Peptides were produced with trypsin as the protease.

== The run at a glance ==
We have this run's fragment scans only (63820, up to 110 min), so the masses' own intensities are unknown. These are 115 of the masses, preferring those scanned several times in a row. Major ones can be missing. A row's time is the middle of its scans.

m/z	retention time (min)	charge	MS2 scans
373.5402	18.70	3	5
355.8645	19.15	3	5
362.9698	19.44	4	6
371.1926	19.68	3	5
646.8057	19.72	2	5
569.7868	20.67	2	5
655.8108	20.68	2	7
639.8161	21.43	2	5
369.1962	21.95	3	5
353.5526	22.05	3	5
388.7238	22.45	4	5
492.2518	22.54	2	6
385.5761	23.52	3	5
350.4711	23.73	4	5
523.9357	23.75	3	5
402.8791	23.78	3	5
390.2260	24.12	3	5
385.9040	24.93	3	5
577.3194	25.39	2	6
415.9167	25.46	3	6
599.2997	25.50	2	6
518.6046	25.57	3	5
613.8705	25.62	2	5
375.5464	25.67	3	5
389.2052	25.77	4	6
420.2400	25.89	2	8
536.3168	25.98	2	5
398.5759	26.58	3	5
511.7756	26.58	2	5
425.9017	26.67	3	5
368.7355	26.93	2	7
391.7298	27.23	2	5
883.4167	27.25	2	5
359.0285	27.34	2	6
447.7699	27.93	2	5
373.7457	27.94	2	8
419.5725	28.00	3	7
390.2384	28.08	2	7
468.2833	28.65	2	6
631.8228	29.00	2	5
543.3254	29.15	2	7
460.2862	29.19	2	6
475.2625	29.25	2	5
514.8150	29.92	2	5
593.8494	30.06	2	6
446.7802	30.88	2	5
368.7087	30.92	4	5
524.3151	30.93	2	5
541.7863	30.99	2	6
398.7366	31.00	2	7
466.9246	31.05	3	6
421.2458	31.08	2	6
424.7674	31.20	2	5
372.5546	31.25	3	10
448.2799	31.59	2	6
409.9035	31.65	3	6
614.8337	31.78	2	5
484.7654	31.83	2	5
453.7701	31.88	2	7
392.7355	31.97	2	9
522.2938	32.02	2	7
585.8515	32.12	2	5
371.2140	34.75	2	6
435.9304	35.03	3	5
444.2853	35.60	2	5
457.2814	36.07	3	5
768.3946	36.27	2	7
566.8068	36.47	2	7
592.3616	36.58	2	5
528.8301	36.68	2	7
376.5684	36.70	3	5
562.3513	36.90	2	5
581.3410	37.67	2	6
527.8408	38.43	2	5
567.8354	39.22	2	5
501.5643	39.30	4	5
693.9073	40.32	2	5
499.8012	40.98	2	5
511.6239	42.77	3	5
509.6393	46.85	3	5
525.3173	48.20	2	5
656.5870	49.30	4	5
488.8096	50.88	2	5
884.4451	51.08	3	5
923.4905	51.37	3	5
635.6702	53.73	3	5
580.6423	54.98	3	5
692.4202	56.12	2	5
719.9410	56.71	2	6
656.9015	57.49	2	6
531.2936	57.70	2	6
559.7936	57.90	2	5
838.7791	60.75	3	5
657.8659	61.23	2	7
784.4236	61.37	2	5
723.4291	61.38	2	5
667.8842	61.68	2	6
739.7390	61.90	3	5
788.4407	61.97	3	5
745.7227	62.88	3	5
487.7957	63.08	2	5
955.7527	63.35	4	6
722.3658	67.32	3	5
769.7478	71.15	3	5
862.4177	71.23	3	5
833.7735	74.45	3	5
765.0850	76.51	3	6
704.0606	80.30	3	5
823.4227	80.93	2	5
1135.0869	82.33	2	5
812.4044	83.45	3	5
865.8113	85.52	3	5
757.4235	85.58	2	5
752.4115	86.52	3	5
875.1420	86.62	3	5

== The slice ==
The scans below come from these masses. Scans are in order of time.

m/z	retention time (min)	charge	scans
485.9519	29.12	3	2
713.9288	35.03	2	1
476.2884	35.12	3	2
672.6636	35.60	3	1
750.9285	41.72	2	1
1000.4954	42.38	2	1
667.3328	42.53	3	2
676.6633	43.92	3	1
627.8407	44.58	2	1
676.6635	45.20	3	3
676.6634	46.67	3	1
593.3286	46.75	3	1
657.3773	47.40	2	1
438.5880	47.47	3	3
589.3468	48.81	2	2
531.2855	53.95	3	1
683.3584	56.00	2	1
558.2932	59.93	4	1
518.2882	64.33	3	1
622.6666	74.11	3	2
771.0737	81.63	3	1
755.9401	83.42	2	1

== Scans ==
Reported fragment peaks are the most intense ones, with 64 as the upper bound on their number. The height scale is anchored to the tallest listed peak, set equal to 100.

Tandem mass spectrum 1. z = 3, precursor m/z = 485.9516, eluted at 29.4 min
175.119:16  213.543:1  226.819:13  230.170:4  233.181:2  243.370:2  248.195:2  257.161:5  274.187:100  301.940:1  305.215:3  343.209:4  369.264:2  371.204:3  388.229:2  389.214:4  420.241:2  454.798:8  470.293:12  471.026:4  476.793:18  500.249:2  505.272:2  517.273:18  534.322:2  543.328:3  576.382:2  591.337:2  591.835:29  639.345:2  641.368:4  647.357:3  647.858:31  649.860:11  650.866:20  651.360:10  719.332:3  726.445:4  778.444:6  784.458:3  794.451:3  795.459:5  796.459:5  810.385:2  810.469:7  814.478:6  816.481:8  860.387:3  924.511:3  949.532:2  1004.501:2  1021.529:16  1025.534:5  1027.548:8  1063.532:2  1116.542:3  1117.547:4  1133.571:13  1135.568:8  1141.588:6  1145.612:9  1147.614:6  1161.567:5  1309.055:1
Fragment annotation: y1 at 175.119; y2-17 at 257.161; y2 at 274.187; intact tag at 305.215; b1^2+ at 369.264; y3-18 at 371.204; y3 at 389.214; b3^2+ at 470.293; y4-17 at 500.249; y4 at 517.273; b4^2+ at 534.322; b5^2+ at 591.835; b6^2+ at 641.368; y6 at 719.332
Assignment: [+304.2071]-K[+304.2071]SDQN[+0.9840]VR
Probability: 0.98

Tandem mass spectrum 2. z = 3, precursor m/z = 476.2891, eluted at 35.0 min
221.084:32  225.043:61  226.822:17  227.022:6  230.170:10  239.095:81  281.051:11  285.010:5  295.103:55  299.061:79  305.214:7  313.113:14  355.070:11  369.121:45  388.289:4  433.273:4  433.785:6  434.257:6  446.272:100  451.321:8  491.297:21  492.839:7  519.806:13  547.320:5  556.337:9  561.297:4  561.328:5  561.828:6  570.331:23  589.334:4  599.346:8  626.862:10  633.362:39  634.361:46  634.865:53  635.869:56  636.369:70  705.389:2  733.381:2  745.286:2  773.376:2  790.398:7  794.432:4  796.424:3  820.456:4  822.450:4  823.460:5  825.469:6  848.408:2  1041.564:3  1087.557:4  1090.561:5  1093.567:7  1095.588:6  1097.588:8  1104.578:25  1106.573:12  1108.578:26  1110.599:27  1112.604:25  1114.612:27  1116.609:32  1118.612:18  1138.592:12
Fragment annotation: intact tag at 305.214; b2^2+ at 433.785; b1 at 434.257; y4 at 446.272; b3^2+ at 491.297; b4^2+ at 519.806; y5 at 561.297; b5-18^2+ at 561.328; b5-18^2+ M+1 at 561.828; b5^2+ at 570.331
Assignment: [+304.2071]-EK[+304.2071]DGTLR
Probability: 0.99

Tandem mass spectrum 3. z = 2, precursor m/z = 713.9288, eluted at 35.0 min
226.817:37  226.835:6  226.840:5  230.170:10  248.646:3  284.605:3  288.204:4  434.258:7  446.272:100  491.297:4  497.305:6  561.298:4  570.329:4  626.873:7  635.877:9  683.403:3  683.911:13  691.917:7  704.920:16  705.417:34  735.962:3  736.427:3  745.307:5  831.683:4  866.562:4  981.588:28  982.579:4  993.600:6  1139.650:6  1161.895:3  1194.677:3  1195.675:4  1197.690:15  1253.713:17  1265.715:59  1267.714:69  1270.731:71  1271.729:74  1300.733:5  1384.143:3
The same neutral mass as scan 2, in a different charge state and at about the same time. Recurring here: scan 2's b1, b5^2+, y4 and y5.
Fragment annotation: y2 at 288.204; b1 at 434.258; y4 at 446.272; y6^2+ at 497.305; y5 at 561.298; b5^2+ at 570.329; b6^2+ at 626.873; p-18^2+ at 704.920; p-17^2+ at 705.417; b2 at 866.562; b3 at 981.588; y6 at 993.600; b5 at 1139.650
Assignment: [+304.2071]-EK[+304.2071]DGTLR
Probability: 0.95

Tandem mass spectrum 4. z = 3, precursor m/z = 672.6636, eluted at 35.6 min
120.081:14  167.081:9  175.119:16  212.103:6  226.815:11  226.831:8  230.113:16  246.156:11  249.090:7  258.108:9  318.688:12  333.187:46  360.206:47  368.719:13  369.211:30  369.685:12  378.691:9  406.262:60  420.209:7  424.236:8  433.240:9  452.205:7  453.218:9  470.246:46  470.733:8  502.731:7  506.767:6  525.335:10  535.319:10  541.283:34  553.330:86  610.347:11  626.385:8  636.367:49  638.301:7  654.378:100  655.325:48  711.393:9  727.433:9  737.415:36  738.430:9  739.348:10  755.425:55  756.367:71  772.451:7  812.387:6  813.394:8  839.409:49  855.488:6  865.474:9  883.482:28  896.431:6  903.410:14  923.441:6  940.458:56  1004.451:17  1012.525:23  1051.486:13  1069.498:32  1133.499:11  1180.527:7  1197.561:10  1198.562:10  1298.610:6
Fragment annotation: imm. F at 120.081; y1 at 175.119; TQ-18 internal at 212.103; TQ internal at 230.113; y2 at 246.156; TM[+15.9949] internal at 249.090; QE internal at 258.108; y3 at 333.187; y7-18^2+ at 369.685; y7^2+ at 378.691; b1 at 406.262; y8-64^2+ at 420.209; y8^2+ at 452.205; y4-17 at 453.218; y4 at 470.246; y9-64^2+ at 470.733; y9^2+ at 502.731; a2 at 525.335; b2-18 at 535.319; y5 at 541.283; b2 at 553.330; a3 at 626.385; b3-18 at 636.367; y6-17 at 638.301; b3 at 654.378; y6 at 655.325; a4 at 727.433; b4-18 at 737.415; y7-17 at 739.348; b4 at 755.425; y7 at 756.367; y8-64 at 839.409; a5 at 855.488; b5-18 at 865.474; b5 at 883.482; y8 at 903.410; y9-64 at 940.458; y9 at 1004.451; b6 at 1012.525; y10-64 at 1069.498; y10 at 1133.499; y11-64 at 1197.561; y11-64 M+1 at 1198.562; y12-64 at 1298.610
Assignment: [+304.2071]-TFTTQETM[+15.9949]TNAHSAR
Probability: 0.99

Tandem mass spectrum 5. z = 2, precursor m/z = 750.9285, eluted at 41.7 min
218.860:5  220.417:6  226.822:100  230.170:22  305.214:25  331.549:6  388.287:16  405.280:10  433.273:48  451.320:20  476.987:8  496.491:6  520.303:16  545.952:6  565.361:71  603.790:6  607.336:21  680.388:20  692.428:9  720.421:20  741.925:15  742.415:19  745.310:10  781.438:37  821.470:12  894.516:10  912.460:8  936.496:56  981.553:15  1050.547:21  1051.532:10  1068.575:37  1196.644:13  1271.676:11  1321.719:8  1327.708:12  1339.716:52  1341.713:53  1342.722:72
Fragment annotation: intact tag at 305.214; a1 at 405.280; b1 at 433.273; y1 at 451.320; b2 at 520.303; y2 at 565.361; b3 at 607.336; y3 at 680.388; a4 at 692.428; b4 at 720.421; p-18^2+ at 741.925; p-17^2+ at 742.415; y4 at 781.438; b5 at 821.470; y5 at 894.516; b6 at 936.496; y6 at 981.553; b7 at 1050.547; y7 at 1068.575
Assignment: [+304.2071]-QSSLTDNK[+304.2071]
Probability: 0.99

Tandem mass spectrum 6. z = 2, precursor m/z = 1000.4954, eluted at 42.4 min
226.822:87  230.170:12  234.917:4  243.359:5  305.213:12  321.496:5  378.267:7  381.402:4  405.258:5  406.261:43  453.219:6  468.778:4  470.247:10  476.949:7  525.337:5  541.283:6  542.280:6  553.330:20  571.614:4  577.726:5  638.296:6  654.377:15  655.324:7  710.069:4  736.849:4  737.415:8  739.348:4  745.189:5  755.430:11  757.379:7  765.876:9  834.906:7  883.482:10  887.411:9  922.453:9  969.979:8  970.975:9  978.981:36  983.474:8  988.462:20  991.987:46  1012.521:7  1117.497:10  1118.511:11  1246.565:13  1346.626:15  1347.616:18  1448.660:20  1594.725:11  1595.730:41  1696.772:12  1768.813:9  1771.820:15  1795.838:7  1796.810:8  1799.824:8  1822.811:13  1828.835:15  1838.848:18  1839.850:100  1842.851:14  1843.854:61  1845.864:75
Relative to scan 4, this peptide measures about 15.99 Da lighter. The peaks in common include scan 4's b2, b3, b4, b5, b6, y4, y5 and y6. Shifted by that mass: scan 4's y8 to 887.411, y9 to 988.462, y10 to 1117.497.
Fragment annotation: intact tag at 305.213; a1 at 378.267; b1 at 406.261; y4-17 at 453.219; y4 at 470.247; a2 at 525.337; y5 at 541.283; b2 at 553.330; y6-17 at 638.296; b3 at 654.377; y6 at 655.324; b4-18 at 737.415; y7-17 at 739.348; b4 at 755.430; b5 at 883.482; y8 at 887.411; y9 at 988.462; p-17^2+ at 991.987; b6 at 1012.521; y10 at 1117.497; y14 at 1594.725
Assignment: [+304.2071]-TFTTQETMTNAHSAR
Probability: 0.99

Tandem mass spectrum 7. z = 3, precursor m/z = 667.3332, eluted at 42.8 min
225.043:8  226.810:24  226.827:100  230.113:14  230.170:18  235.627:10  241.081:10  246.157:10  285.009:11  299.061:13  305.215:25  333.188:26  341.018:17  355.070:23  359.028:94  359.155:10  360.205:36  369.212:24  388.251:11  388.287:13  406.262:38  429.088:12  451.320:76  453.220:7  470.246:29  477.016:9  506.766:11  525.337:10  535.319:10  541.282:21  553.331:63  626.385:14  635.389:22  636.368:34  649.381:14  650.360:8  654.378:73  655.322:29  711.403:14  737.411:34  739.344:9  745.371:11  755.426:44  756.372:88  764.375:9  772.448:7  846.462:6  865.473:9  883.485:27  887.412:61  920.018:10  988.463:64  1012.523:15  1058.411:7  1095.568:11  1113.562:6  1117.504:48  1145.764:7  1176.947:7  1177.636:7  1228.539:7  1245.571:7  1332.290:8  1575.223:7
The same neutral mass as scan 6, at another charge and at about the same time. The peaks in common include scan 6's b5, b6, y4, y5, y6, y8, y9 and y10.
Fragment annotation: TQ internal at 230.113; y4^2+ at 235.627; y2 at 246.157; intact tag at 305.215; y3 at 333.188; TQE internal at 359.155; b1 at 406.262; y4-17 at 453.220; y4 at 470.246; a2 at 525.337; b2-18 at 535.319; y5 at 541.282; b2 at 553.331; a3 at 626.385; b3-18 at 636.368; b3 at 654.378; y6 at 655.322; b4-18 at 737.411; y7-17 at 739.344; b4 at 755.426; y7 at 756.372; b5-18 at 865.473; b5 at 883.485; y8 at 887.412; y9 at 988.463; b6 at 1012.523; b7-18 at 1095.568; b7 at 1113.562; y10 at 1117.504; y11-17 at 1228.539; y11 at 1245.571
Assignment: [+304.2071]-TFTTQETMTNAHSAR
Probability: 0.99

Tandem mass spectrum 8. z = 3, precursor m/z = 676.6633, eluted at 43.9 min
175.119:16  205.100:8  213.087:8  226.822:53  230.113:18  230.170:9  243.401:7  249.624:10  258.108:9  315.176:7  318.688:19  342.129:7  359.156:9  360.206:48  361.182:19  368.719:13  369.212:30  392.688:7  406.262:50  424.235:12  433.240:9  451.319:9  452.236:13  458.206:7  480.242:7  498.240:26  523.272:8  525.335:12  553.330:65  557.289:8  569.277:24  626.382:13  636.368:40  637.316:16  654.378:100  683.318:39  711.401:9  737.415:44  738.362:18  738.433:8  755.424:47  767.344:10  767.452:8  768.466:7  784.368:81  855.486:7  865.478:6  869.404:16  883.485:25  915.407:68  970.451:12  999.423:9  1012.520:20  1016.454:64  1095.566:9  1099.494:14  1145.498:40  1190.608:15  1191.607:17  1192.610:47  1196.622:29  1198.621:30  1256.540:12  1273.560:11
Against scan 7, the neutral mass is about 27.99 Da heavier. Shared peaks include that scan's b1, b2, b3, b4, b5 and b6. Moved by the same mass, divided by the ion's charge: scan 7's y3 to 361.182, y4 to 498.240, y4^2+ to 249.624, y5 to 569.277, y6 to 683.318.
Fragment annotation: y1 at 175.119; TQ internal at 230.113; y4^2+ at 249.624; QE internal at 258.108; TQE internal at 359.156; y3 at 361.182; y7^2+ at 392.688; b1 at 406.262; y8^2+ at 458.206; y4 at 498.240; a2 at 525.335; b2 at 553.330; y5 at 569.277; a3 at 626.382; b3-18 at 636.368; b3 at 654.378; y6 at 683.318; b4-18 at 737.415; b4 at 755.424; y7-17 at 767.344; y7 at 784.368; a5 at 855.486; b5-18 at 865.478; b5 at 883.485; y8 at 915.407; y9-17 at 999.423; b6 at 1012.520; y9 at 1016.454; b7-18 at 1095.566; y10 at 1145.498; y11-17 at 1256.540; y11 at 1273.560
Assignment: [+304.2071]-TFTTQETMTNAHS[+27.9949]AR
Probability: 0.90

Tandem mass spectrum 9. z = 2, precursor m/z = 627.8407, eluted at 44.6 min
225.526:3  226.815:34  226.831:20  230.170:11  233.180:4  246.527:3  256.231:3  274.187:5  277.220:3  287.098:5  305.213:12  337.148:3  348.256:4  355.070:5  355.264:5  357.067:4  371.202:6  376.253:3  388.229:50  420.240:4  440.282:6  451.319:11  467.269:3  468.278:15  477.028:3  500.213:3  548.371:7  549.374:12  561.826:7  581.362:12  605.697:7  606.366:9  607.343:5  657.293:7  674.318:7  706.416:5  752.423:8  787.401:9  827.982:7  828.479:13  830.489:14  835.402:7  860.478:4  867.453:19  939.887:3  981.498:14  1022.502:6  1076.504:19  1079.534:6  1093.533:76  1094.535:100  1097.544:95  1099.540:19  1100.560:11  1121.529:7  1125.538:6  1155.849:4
Fragment annotation: y2 at 274.187; NGD internal at 287.098; intact tag at 305.213; y3-17 at 371.202; y3 at 388.229; a1 at 440.282; b1 at 468.278; b2 at 581.362; y6-17 at 657.293; y6 at 674.318; b4 at 752.423; y7 at 787.401; b5 at 867.453; b6 at 981.498
Assignment: [+304.2071]-YLNGDNVR
Probability: 0.98

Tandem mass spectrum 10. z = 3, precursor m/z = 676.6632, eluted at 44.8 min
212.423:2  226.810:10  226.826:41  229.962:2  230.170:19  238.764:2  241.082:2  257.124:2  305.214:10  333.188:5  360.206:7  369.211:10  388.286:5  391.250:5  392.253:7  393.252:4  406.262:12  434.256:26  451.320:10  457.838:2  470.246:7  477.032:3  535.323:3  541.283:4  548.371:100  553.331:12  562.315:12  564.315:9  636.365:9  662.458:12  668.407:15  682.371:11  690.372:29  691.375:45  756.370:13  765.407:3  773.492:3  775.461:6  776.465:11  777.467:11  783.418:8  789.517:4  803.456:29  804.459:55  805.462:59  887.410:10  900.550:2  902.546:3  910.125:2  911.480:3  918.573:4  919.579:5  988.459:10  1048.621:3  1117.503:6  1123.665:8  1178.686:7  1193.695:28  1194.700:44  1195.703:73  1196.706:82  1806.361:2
Fragment annotation: intact tag at 305.214; y3 at 333.188; b1 at 406.262; y4 at 470.246; b2-18 at 535.323; y5 at 541.283; b2 at 553.331; b3 at 682.371; y7 at 756.370; b4-18 at 765.407; b4 at 783.418; y8 at 887.410; b5 at 911.480; y9 at 988.459; y10 at 1117.503
Assignment: [+304.2071]-TFT[+27.9949]TQETMTNAHSAR
Probability: 0.25
Not ruled out: [+304.2071]-TFTT[+27.9949]QETMTNAHSAR (prob. 0.10); something else (prob. 0.65)

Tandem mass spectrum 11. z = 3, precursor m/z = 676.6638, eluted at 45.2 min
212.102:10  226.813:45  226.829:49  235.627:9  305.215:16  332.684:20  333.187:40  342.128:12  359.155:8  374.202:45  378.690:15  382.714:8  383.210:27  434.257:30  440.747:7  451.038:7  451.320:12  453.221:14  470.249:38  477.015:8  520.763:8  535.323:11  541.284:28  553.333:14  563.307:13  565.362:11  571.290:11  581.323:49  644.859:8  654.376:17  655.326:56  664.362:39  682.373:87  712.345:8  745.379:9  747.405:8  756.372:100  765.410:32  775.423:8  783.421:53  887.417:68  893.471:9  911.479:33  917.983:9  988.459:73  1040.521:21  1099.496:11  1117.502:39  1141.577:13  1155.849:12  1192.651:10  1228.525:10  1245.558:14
Against scan 7, this peptide measures about 27.99 Da heavier. Shared peaks include scan 7's y4^2+, y5, y6, y7, y8, y9, y10 and y11. Shifted by that mass: scan 7's b1 to 434.257, b2 to 581.323, b3 to 682.373, b4 to 783.421, b5 to 911.479.
Fragment annotation: y4^2+ at 235.627; intact tag at 305.215; y3 at 333.187; TQE internal at 359.155; y7^2+ at 378.690; b1 at 434.257; y4-17 at 453.221; y4 at 470.249; y5 at 541.284; a2 at 553.333; b2-18 at 563.307; b2 at 581.323; a3 at 654.376; y6 at 655.326; b3-18 at 664.362; b3 at 682.373; y7 at 756.372; b4-18 at 765.410; b4 at 783.421; y8 at 887.417; b5-18 at 893.471; b5 at 911.479; y9 at 988.459; b6 at 1040.521; y10-18 at 1099.496; y10 at 1117.502; b7 at 1141.577; y11-17 at 1228.525; y11 at 1245.558
Assignment: [+304.2071]-T[+27.9949]FTTQETMTNAHSAR
Probability: 0.90

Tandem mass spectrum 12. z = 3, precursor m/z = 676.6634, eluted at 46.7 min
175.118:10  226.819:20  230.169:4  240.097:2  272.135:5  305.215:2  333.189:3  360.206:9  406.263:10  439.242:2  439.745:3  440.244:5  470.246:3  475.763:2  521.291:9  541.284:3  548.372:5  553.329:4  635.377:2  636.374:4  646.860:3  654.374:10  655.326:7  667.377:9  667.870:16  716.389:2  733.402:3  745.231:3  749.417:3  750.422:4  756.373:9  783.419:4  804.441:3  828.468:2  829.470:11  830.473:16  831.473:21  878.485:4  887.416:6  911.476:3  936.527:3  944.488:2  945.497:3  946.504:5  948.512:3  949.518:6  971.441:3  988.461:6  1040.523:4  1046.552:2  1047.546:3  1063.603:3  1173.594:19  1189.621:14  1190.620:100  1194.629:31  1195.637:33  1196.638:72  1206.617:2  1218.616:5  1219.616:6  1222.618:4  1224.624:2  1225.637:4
The same precursor as scan 8, but 3 min later. A modification may sit on another residue here, which would move the fragments between the two sites. The peaks in common include scan 8's b1, b2, b3 and y1.
Fragment annotation: y1 at 175.118; intact tag at 305.215; y3 at 333.189; b1 at 406.263; y4 at 470.246; y5 at 541.284; b2 at 553.329; b3-18 at 636.374; b3 at 654.374; y6 at 655.326; y7 at 756.373; b4 at 783.419; y8 at 887.416; b5 at 911.476; y9-17 at 971.441; y9 at 988.461; b6 at 1040.523
Assignment: [+304.2071]-TFTT[+27.9949]QETMTNAHSAR
Probability: 0.90

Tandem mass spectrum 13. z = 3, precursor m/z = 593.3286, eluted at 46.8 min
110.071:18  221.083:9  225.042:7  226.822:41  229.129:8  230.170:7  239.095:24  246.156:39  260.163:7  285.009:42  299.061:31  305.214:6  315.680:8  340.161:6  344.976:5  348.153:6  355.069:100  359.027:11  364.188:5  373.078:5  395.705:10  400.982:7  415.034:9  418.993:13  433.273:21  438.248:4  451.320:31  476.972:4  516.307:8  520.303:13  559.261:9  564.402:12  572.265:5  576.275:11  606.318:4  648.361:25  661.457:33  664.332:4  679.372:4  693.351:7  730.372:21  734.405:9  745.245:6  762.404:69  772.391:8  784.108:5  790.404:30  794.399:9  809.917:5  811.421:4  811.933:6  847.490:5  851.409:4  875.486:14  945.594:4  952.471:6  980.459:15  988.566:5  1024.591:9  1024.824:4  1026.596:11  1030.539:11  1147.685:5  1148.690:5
Fragment annotation: nothing assigned
Assignment: not identified

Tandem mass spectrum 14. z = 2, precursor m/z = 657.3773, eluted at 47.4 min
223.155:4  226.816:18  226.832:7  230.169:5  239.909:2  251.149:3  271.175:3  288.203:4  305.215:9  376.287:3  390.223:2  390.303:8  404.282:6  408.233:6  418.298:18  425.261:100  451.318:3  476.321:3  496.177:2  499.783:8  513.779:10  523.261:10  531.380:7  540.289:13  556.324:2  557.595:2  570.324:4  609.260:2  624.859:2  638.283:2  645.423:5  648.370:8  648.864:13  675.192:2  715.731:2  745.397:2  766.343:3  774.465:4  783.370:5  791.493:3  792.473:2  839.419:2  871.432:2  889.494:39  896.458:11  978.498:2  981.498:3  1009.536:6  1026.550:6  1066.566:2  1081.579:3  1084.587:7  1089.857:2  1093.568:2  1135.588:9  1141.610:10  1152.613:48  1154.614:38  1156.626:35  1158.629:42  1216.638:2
Fragment annotation: HI-28 internal at 223.155; HI internal at 251.149; y2-17 at 271.175; y2 at 288.203; intact tag at 305.215; a1 at 390.303; y3-17 at 408.233; b1 at 418.298; y3 at 425.261; NEDH internal at 496.177; b6^2+ at 513.779; y4-17 at 523.261; b2 at 531.380; y4 at 540.289; b7^2+ at 570.324; b3 at 645.423; p-18^2+ at 648.370; p-17^2+ at 648.864; y6-17 at 766.343; b4 at 774.465; y6 at 783.370; b5 at 889.494; y7 at 896.458; b6-17 at 1009.536; b6 at 1026.550
Assignment: [+304.2071]-LINEDHIR
Probability: 0.99

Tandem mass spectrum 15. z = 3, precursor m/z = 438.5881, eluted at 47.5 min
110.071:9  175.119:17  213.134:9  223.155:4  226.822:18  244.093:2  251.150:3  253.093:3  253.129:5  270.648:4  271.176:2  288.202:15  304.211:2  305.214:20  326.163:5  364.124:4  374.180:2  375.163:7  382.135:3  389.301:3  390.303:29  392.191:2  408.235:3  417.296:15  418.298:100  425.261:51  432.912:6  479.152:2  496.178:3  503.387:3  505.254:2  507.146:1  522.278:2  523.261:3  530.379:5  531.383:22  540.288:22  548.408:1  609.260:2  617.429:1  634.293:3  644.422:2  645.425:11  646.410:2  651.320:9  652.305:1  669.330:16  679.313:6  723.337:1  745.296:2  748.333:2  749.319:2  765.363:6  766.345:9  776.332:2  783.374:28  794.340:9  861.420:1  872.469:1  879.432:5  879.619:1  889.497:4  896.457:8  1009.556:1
The same neutral mass as scan 14, at another charge and at about the same time. The peaks in common include that scan's b2, b3, b5, y2, y3, y4, y6 and y7.
Fragment annotation: imm. H at 110.071; y1 at 175.119; y3^2+ at 213.134; HI-28 internal at 223.155; NE internal at 244.093; HI internal at 251.150; DH internal at 253.093; y4^2+ at 270.648; y2-17 at 271.176; y2 at 288.202; intact tag at 305.214; y5-18^2+ at 326.163; EDH-18 internal at 364.124; EDH internal at 382.135; a1 at 390.303; y6^2+ at 392.191; y3-17 at 408.235; b1 at 418.298; y3 at 425.261; p-17^3+ at 432.912; NEDH internal at 496.178; a2 at 503.387; y4-18 at 522.278; y4-17 at 523.261; b2 at 531.383; y4 at 540.288; a3 at 617.429; b3 at 645.425; y5-18 at 651.320; y5-17 at 652.305; y5 at 669.330; y6-18 at 765.363; y6-17 at 766.345; y6 at 783.374; b5-17 at 872.469; y7-17 at 879.432; b5 at 889.497; y7 at 896.457
Assignment: [+304.2071]-LINEDHIR
Probability: 0.99

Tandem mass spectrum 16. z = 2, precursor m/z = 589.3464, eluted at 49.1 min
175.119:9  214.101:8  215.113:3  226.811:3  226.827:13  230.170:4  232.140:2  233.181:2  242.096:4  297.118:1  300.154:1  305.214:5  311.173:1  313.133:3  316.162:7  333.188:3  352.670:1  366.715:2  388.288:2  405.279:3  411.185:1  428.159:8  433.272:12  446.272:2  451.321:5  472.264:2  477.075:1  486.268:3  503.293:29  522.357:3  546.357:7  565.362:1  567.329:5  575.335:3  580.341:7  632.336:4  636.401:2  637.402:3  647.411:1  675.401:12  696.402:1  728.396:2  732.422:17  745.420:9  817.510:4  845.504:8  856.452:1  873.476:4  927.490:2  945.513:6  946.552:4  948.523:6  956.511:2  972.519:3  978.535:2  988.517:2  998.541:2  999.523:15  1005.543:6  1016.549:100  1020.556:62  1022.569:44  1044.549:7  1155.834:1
Fragment annotation: y1 at 175.119; y2-17 at 215.113; y2 at 232.140; LEG internal at 300.154; intact tag at 305.214; y3-17 at 316.162; y3 at 333.188; a1 at 405.279; b1 at 433.272; y4 at 446.272; y5-17 at 486.268; y5 at 503.293; b2 at 546.357; p-18^2+ at 580.341; y6 at 632.336; a3 at 647.411; b3 at 675.401; y7-17 at 728.396; b4 at 732.422; y7 at 745.420; a5 at 817.510; b5 at 845.504; b6 at 946.552
Assignment: [+304.2071]-QLEGITGR
Probability: 0.99

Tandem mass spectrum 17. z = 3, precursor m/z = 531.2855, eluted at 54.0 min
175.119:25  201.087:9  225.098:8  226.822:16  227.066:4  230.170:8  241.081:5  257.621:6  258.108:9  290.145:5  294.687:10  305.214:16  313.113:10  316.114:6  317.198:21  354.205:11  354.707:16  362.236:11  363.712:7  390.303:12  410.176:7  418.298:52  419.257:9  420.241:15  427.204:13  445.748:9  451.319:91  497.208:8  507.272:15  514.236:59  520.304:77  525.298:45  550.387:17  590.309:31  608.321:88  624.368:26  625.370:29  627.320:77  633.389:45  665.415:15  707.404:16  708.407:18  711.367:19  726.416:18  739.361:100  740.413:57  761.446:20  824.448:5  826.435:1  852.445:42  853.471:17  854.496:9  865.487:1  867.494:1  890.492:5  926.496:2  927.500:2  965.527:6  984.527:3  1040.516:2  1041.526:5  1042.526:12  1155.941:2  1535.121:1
Fragment annotation: y1 at 175.119; SH internal at 225.098; y4^2+ at 257.621; y2 at 290.145; intact tag at 305.214; y3-17 at 410.176; b1 at 420.241; y3 at 427.204; y4-17 at 497.208; b2 at 507.272; y4 at 514.236; b3-18 at 590.309; b3 at 608.321; y5 at 627.320; a4 at 711.367; b4 at 739.361; a5 at 824.448; b5 at 852.445; b6 at 965.527; y8 at 984.527
Assignment: [+304.2071]-DSTMIIISHDR
Probability: 0.99
Probable second peptide in the scan: [+304.2071]-GYVTAEDVK[+304.2071], 3+, precursor 530.64. Ions: y1 at 451.319; b2 at 525.298; y2 at 550.387; b3 at 624.368; y3 at 665.415; y5 at 865.487; b7 at 1040.516

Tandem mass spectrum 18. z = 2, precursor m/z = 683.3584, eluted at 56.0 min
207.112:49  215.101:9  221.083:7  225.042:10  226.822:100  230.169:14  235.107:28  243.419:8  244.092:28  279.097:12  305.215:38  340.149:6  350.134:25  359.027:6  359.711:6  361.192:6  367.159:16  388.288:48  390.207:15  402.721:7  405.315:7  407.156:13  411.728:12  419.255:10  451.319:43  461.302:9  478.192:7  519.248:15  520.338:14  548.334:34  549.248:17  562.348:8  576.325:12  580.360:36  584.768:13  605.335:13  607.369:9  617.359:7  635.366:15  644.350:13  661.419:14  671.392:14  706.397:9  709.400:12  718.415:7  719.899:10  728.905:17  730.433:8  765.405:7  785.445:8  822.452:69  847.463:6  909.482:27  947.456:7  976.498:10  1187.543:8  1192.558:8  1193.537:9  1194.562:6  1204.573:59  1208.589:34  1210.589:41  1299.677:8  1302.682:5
Fragment annotation: intact tag at 305.215; y3 at 390.207; b1 at 419.255; y4 at 519.248; b2 at 605.335; b3 at 718.415; b4 at 847.463; y7 at 947.456; b5 at 976.498
Assignment: [+304.2071]-NWLEESQR
Probability: 0.90

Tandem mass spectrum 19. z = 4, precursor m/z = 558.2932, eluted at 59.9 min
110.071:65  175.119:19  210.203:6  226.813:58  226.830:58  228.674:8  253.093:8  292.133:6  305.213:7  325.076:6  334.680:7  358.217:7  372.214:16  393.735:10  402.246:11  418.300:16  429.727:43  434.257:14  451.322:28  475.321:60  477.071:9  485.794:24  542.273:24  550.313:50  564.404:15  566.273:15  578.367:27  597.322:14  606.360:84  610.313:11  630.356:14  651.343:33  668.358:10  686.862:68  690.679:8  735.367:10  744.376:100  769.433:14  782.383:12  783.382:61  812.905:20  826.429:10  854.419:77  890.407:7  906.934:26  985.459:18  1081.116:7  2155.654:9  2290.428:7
Fragment annotation: imm. H at 110.071; y1 at 175.119; HD internal at 253.093; intact tag at 305.213; b4^2+ at 372.214; y6^2+ at 393.735; y3 at 402.246; b1 at 418.300; b5^2+ at 429.727; b2 at 475.321; y8^2+ at 485.794; y14^3+ at 542.273; y9^2+ at 550.313; b8^2+ at 566.273; a3 at 578.367; b3 at 606.360; b14^3+ at 610.313; y5 at 630.356; y11^2+ at 651.343; y12^2+ at 686.862; y13-18^2+ at 735.367; y13^2+ at 744.376; y6-17 at 769.433; y14^2+ at 812.905; y16^2+ at 906.934
Assignment: [+304.2071]-LGMHDASDEALRVELNR
Probability: 0.99

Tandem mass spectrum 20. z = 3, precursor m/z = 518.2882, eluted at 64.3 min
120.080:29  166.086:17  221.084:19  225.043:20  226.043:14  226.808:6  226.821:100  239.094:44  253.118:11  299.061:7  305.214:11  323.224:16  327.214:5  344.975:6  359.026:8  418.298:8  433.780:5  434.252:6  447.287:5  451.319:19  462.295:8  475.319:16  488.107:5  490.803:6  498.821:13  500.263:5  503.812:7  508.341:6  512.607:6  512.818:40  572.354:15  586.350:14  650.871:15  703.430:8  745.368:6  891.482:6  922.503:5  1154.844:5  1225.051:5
Fragment annotation: imm. F at 120.080; y1 at 166.086; y2 at 253.118; intact tag at 305.214; b2^2+ at 433.780; b1 at 434.252; b3^2+ at 462.295; b4-18^2+ at 503.812; p-17^3+ at 512.607; b4^2+ at 512.818; b5^2+ at 586.350; b6^2+ at 650.871
Assignment: [+304.2071]-EK[+304.2071]GTFESF
Probability: 0.99

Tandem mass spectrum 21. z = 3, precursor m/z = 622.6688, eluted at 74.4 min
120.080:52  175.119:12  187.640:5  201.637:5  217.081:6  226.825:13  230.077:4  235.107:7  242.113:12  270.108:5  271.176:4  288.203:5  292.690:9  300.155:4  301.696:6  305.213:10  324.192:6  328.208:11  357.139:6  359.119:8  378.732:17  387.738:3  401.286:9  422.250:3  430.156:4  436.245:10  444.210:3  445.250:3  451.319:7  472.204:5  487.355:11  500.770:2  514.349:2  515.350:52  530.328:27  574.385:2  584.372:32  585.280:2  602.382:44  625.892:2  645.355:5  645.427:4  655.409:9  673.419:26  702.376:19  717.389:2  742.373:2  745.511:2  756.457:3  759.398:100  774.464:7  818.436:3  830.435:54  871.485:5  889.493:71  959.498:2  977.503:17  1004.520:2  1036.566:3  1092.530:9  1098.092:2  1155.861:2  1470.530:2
Fragment annotation: imm. F at 120.080; y1 at 175.119; TD internal at 217.081; GGD internal at 230.077; y2-17 at 271.176; y2 at 288.203; intact tag at 305.213; GGDE internal at 359.119; y3 at 401.286; a2 at 487.355; b2 at 515.350; y4 at 530.328; a3 at 574.385; b3-18 at 584.372; b3 at 602.382; y5 at 645.355; a4 at 645.427; b4-18 at 655.409; b4 at 673.419; y6 at 702.376; y7-17 at 742.373; b5-18 at 756.457; y7 at 759.398; b5 at 774.464; y8 at 830.435; b6-18 at 871.485; b6 at 889.493; y9-18 at 959.498; y9 at 977.503; b7 at 1036.566; y10 at 1092.530
Assignment: [+304.2071]-PISATDFAGGDEIIR
Probability: 0.99

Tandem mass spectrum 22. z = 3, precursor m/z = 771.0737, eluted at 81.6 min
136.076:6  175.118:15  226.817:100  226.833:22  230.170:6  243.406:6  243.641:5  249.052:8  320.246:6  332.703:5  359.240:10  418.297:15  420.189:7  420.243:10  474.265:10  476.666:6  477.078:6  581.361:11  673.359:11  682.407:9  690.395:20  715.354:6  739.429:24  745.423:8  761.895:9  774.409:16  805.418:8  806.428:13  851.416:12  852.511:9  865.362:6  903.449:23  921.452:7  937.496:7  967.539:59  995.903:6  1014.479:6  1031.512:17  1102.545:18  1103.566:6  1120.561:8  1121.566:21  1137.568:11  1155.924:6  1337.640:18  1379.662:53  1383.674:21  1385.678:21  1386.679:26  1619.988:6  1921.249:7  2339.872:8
Fragment annotation: imm. Y at 136.076; y1 at 175.118; y3 at 359.240; b1 at 418.297; y4 at 474.265; b2 at 581.361; y6 at 673.359; b3 at 682.407; b4 at 739.429; y7 at 774.409; b5 at 852.511; y8 at 903.449; b6 at 967.539; y9-17 at 1014.479; y9 at 1031.512; y10 at 1102.545
Assignment: [+304.2071]-IYTGLDLEAQETAQDALR
Probability: 0.99
Probable second peptide in the scan: [+304.2071]-DSLDDAISMLR, 2+, precursor 770.40. Ions: y6 at 690.395; y7 at 805.418; y10 at 1120.561; b8 at 1121.566

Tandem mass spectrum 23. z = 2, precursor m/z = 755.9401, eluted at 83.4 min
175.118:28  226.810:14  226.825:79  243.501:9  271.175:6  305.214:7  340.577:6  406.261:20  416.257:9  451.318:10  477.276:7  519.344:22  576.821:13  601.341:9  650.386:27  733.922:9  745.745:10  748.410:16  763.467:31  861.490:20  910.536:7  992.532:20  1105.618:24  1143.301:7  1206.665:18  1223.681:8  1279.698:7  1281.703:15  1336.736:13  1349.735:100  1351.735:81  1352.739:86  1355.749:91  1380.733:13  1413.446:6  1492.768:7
Fragment annotation: y1 at 175.118; y2-17 at 271.175; intact tag at 305.214; b1 at 406.261; y4 at 416.257; b2 at 519.344; y6 at 601.341; b3 at 650.386; y7 at 748.410; b4 at 763.467; y8 at 861.490; b5 at 910.536; y9 at 992.532; y10 at 1105.618; b9 at 1223.681
Assignment: [+304.2071]-TLMIFGQGALR
Probability: 0.99

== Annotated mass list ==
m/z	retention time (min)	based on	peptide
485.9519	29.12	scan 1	[+304.2071]-K[+304.2071]SDQN[+0.9840]VR
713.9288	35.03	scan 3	[+304.2071]-EK[+304.2071]DGTLR
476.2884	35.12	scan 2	[+304.2071]-EK[+304.2071]DGTLR
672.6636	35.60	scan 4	[+304.2071]-TFTTQETM[+15.9949]TNAHSAR
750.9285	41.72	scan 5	[+304.2071]-QSSLTDNK[+304.2071]
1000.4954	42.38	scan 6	[+304.2071]-TFTTQETMTNAHSAR
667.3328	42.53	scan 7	[+304.2071]-TFTTQETMTNAHSAR
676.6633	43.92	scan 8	[+304.2071]-TFTTQETMTNAHS[+27.9949]AR
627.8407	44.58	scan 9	[+304.2071]-YLNGDNVR
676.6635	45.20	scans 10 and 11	[+304.2071]-T[+27.9949]FTTQETMTNAHSAR
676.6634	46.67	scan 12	[+304.2071]-TFTT[+27.9949]QETMTNAHSAR
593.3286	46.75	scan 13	unknown
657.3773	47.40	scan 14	[+304.2071]-LINEDHIR
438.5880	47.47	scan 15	[+304.2071]-LINEDHIR
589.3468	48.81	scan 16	[+304.2071]-QLEGITGR
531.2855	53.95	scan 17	[+304.2071]-DSTMIIISHDR
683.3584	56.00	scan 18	[+304.2071]-NWLEESQR
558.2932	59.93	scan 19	[+304.2071]-LGMHDASDEALRVELNR
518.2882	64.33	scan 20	[+304.2071]-EK[+304.2071]GTFESF
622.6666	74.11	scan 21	[+304.2071]-PISATDFAGGDEIIR
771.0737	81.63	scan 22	[+304.2071]-IYTGLDLEAQETAQDALR
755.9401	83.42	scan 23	[+304.2071]-TLMIFGQGALR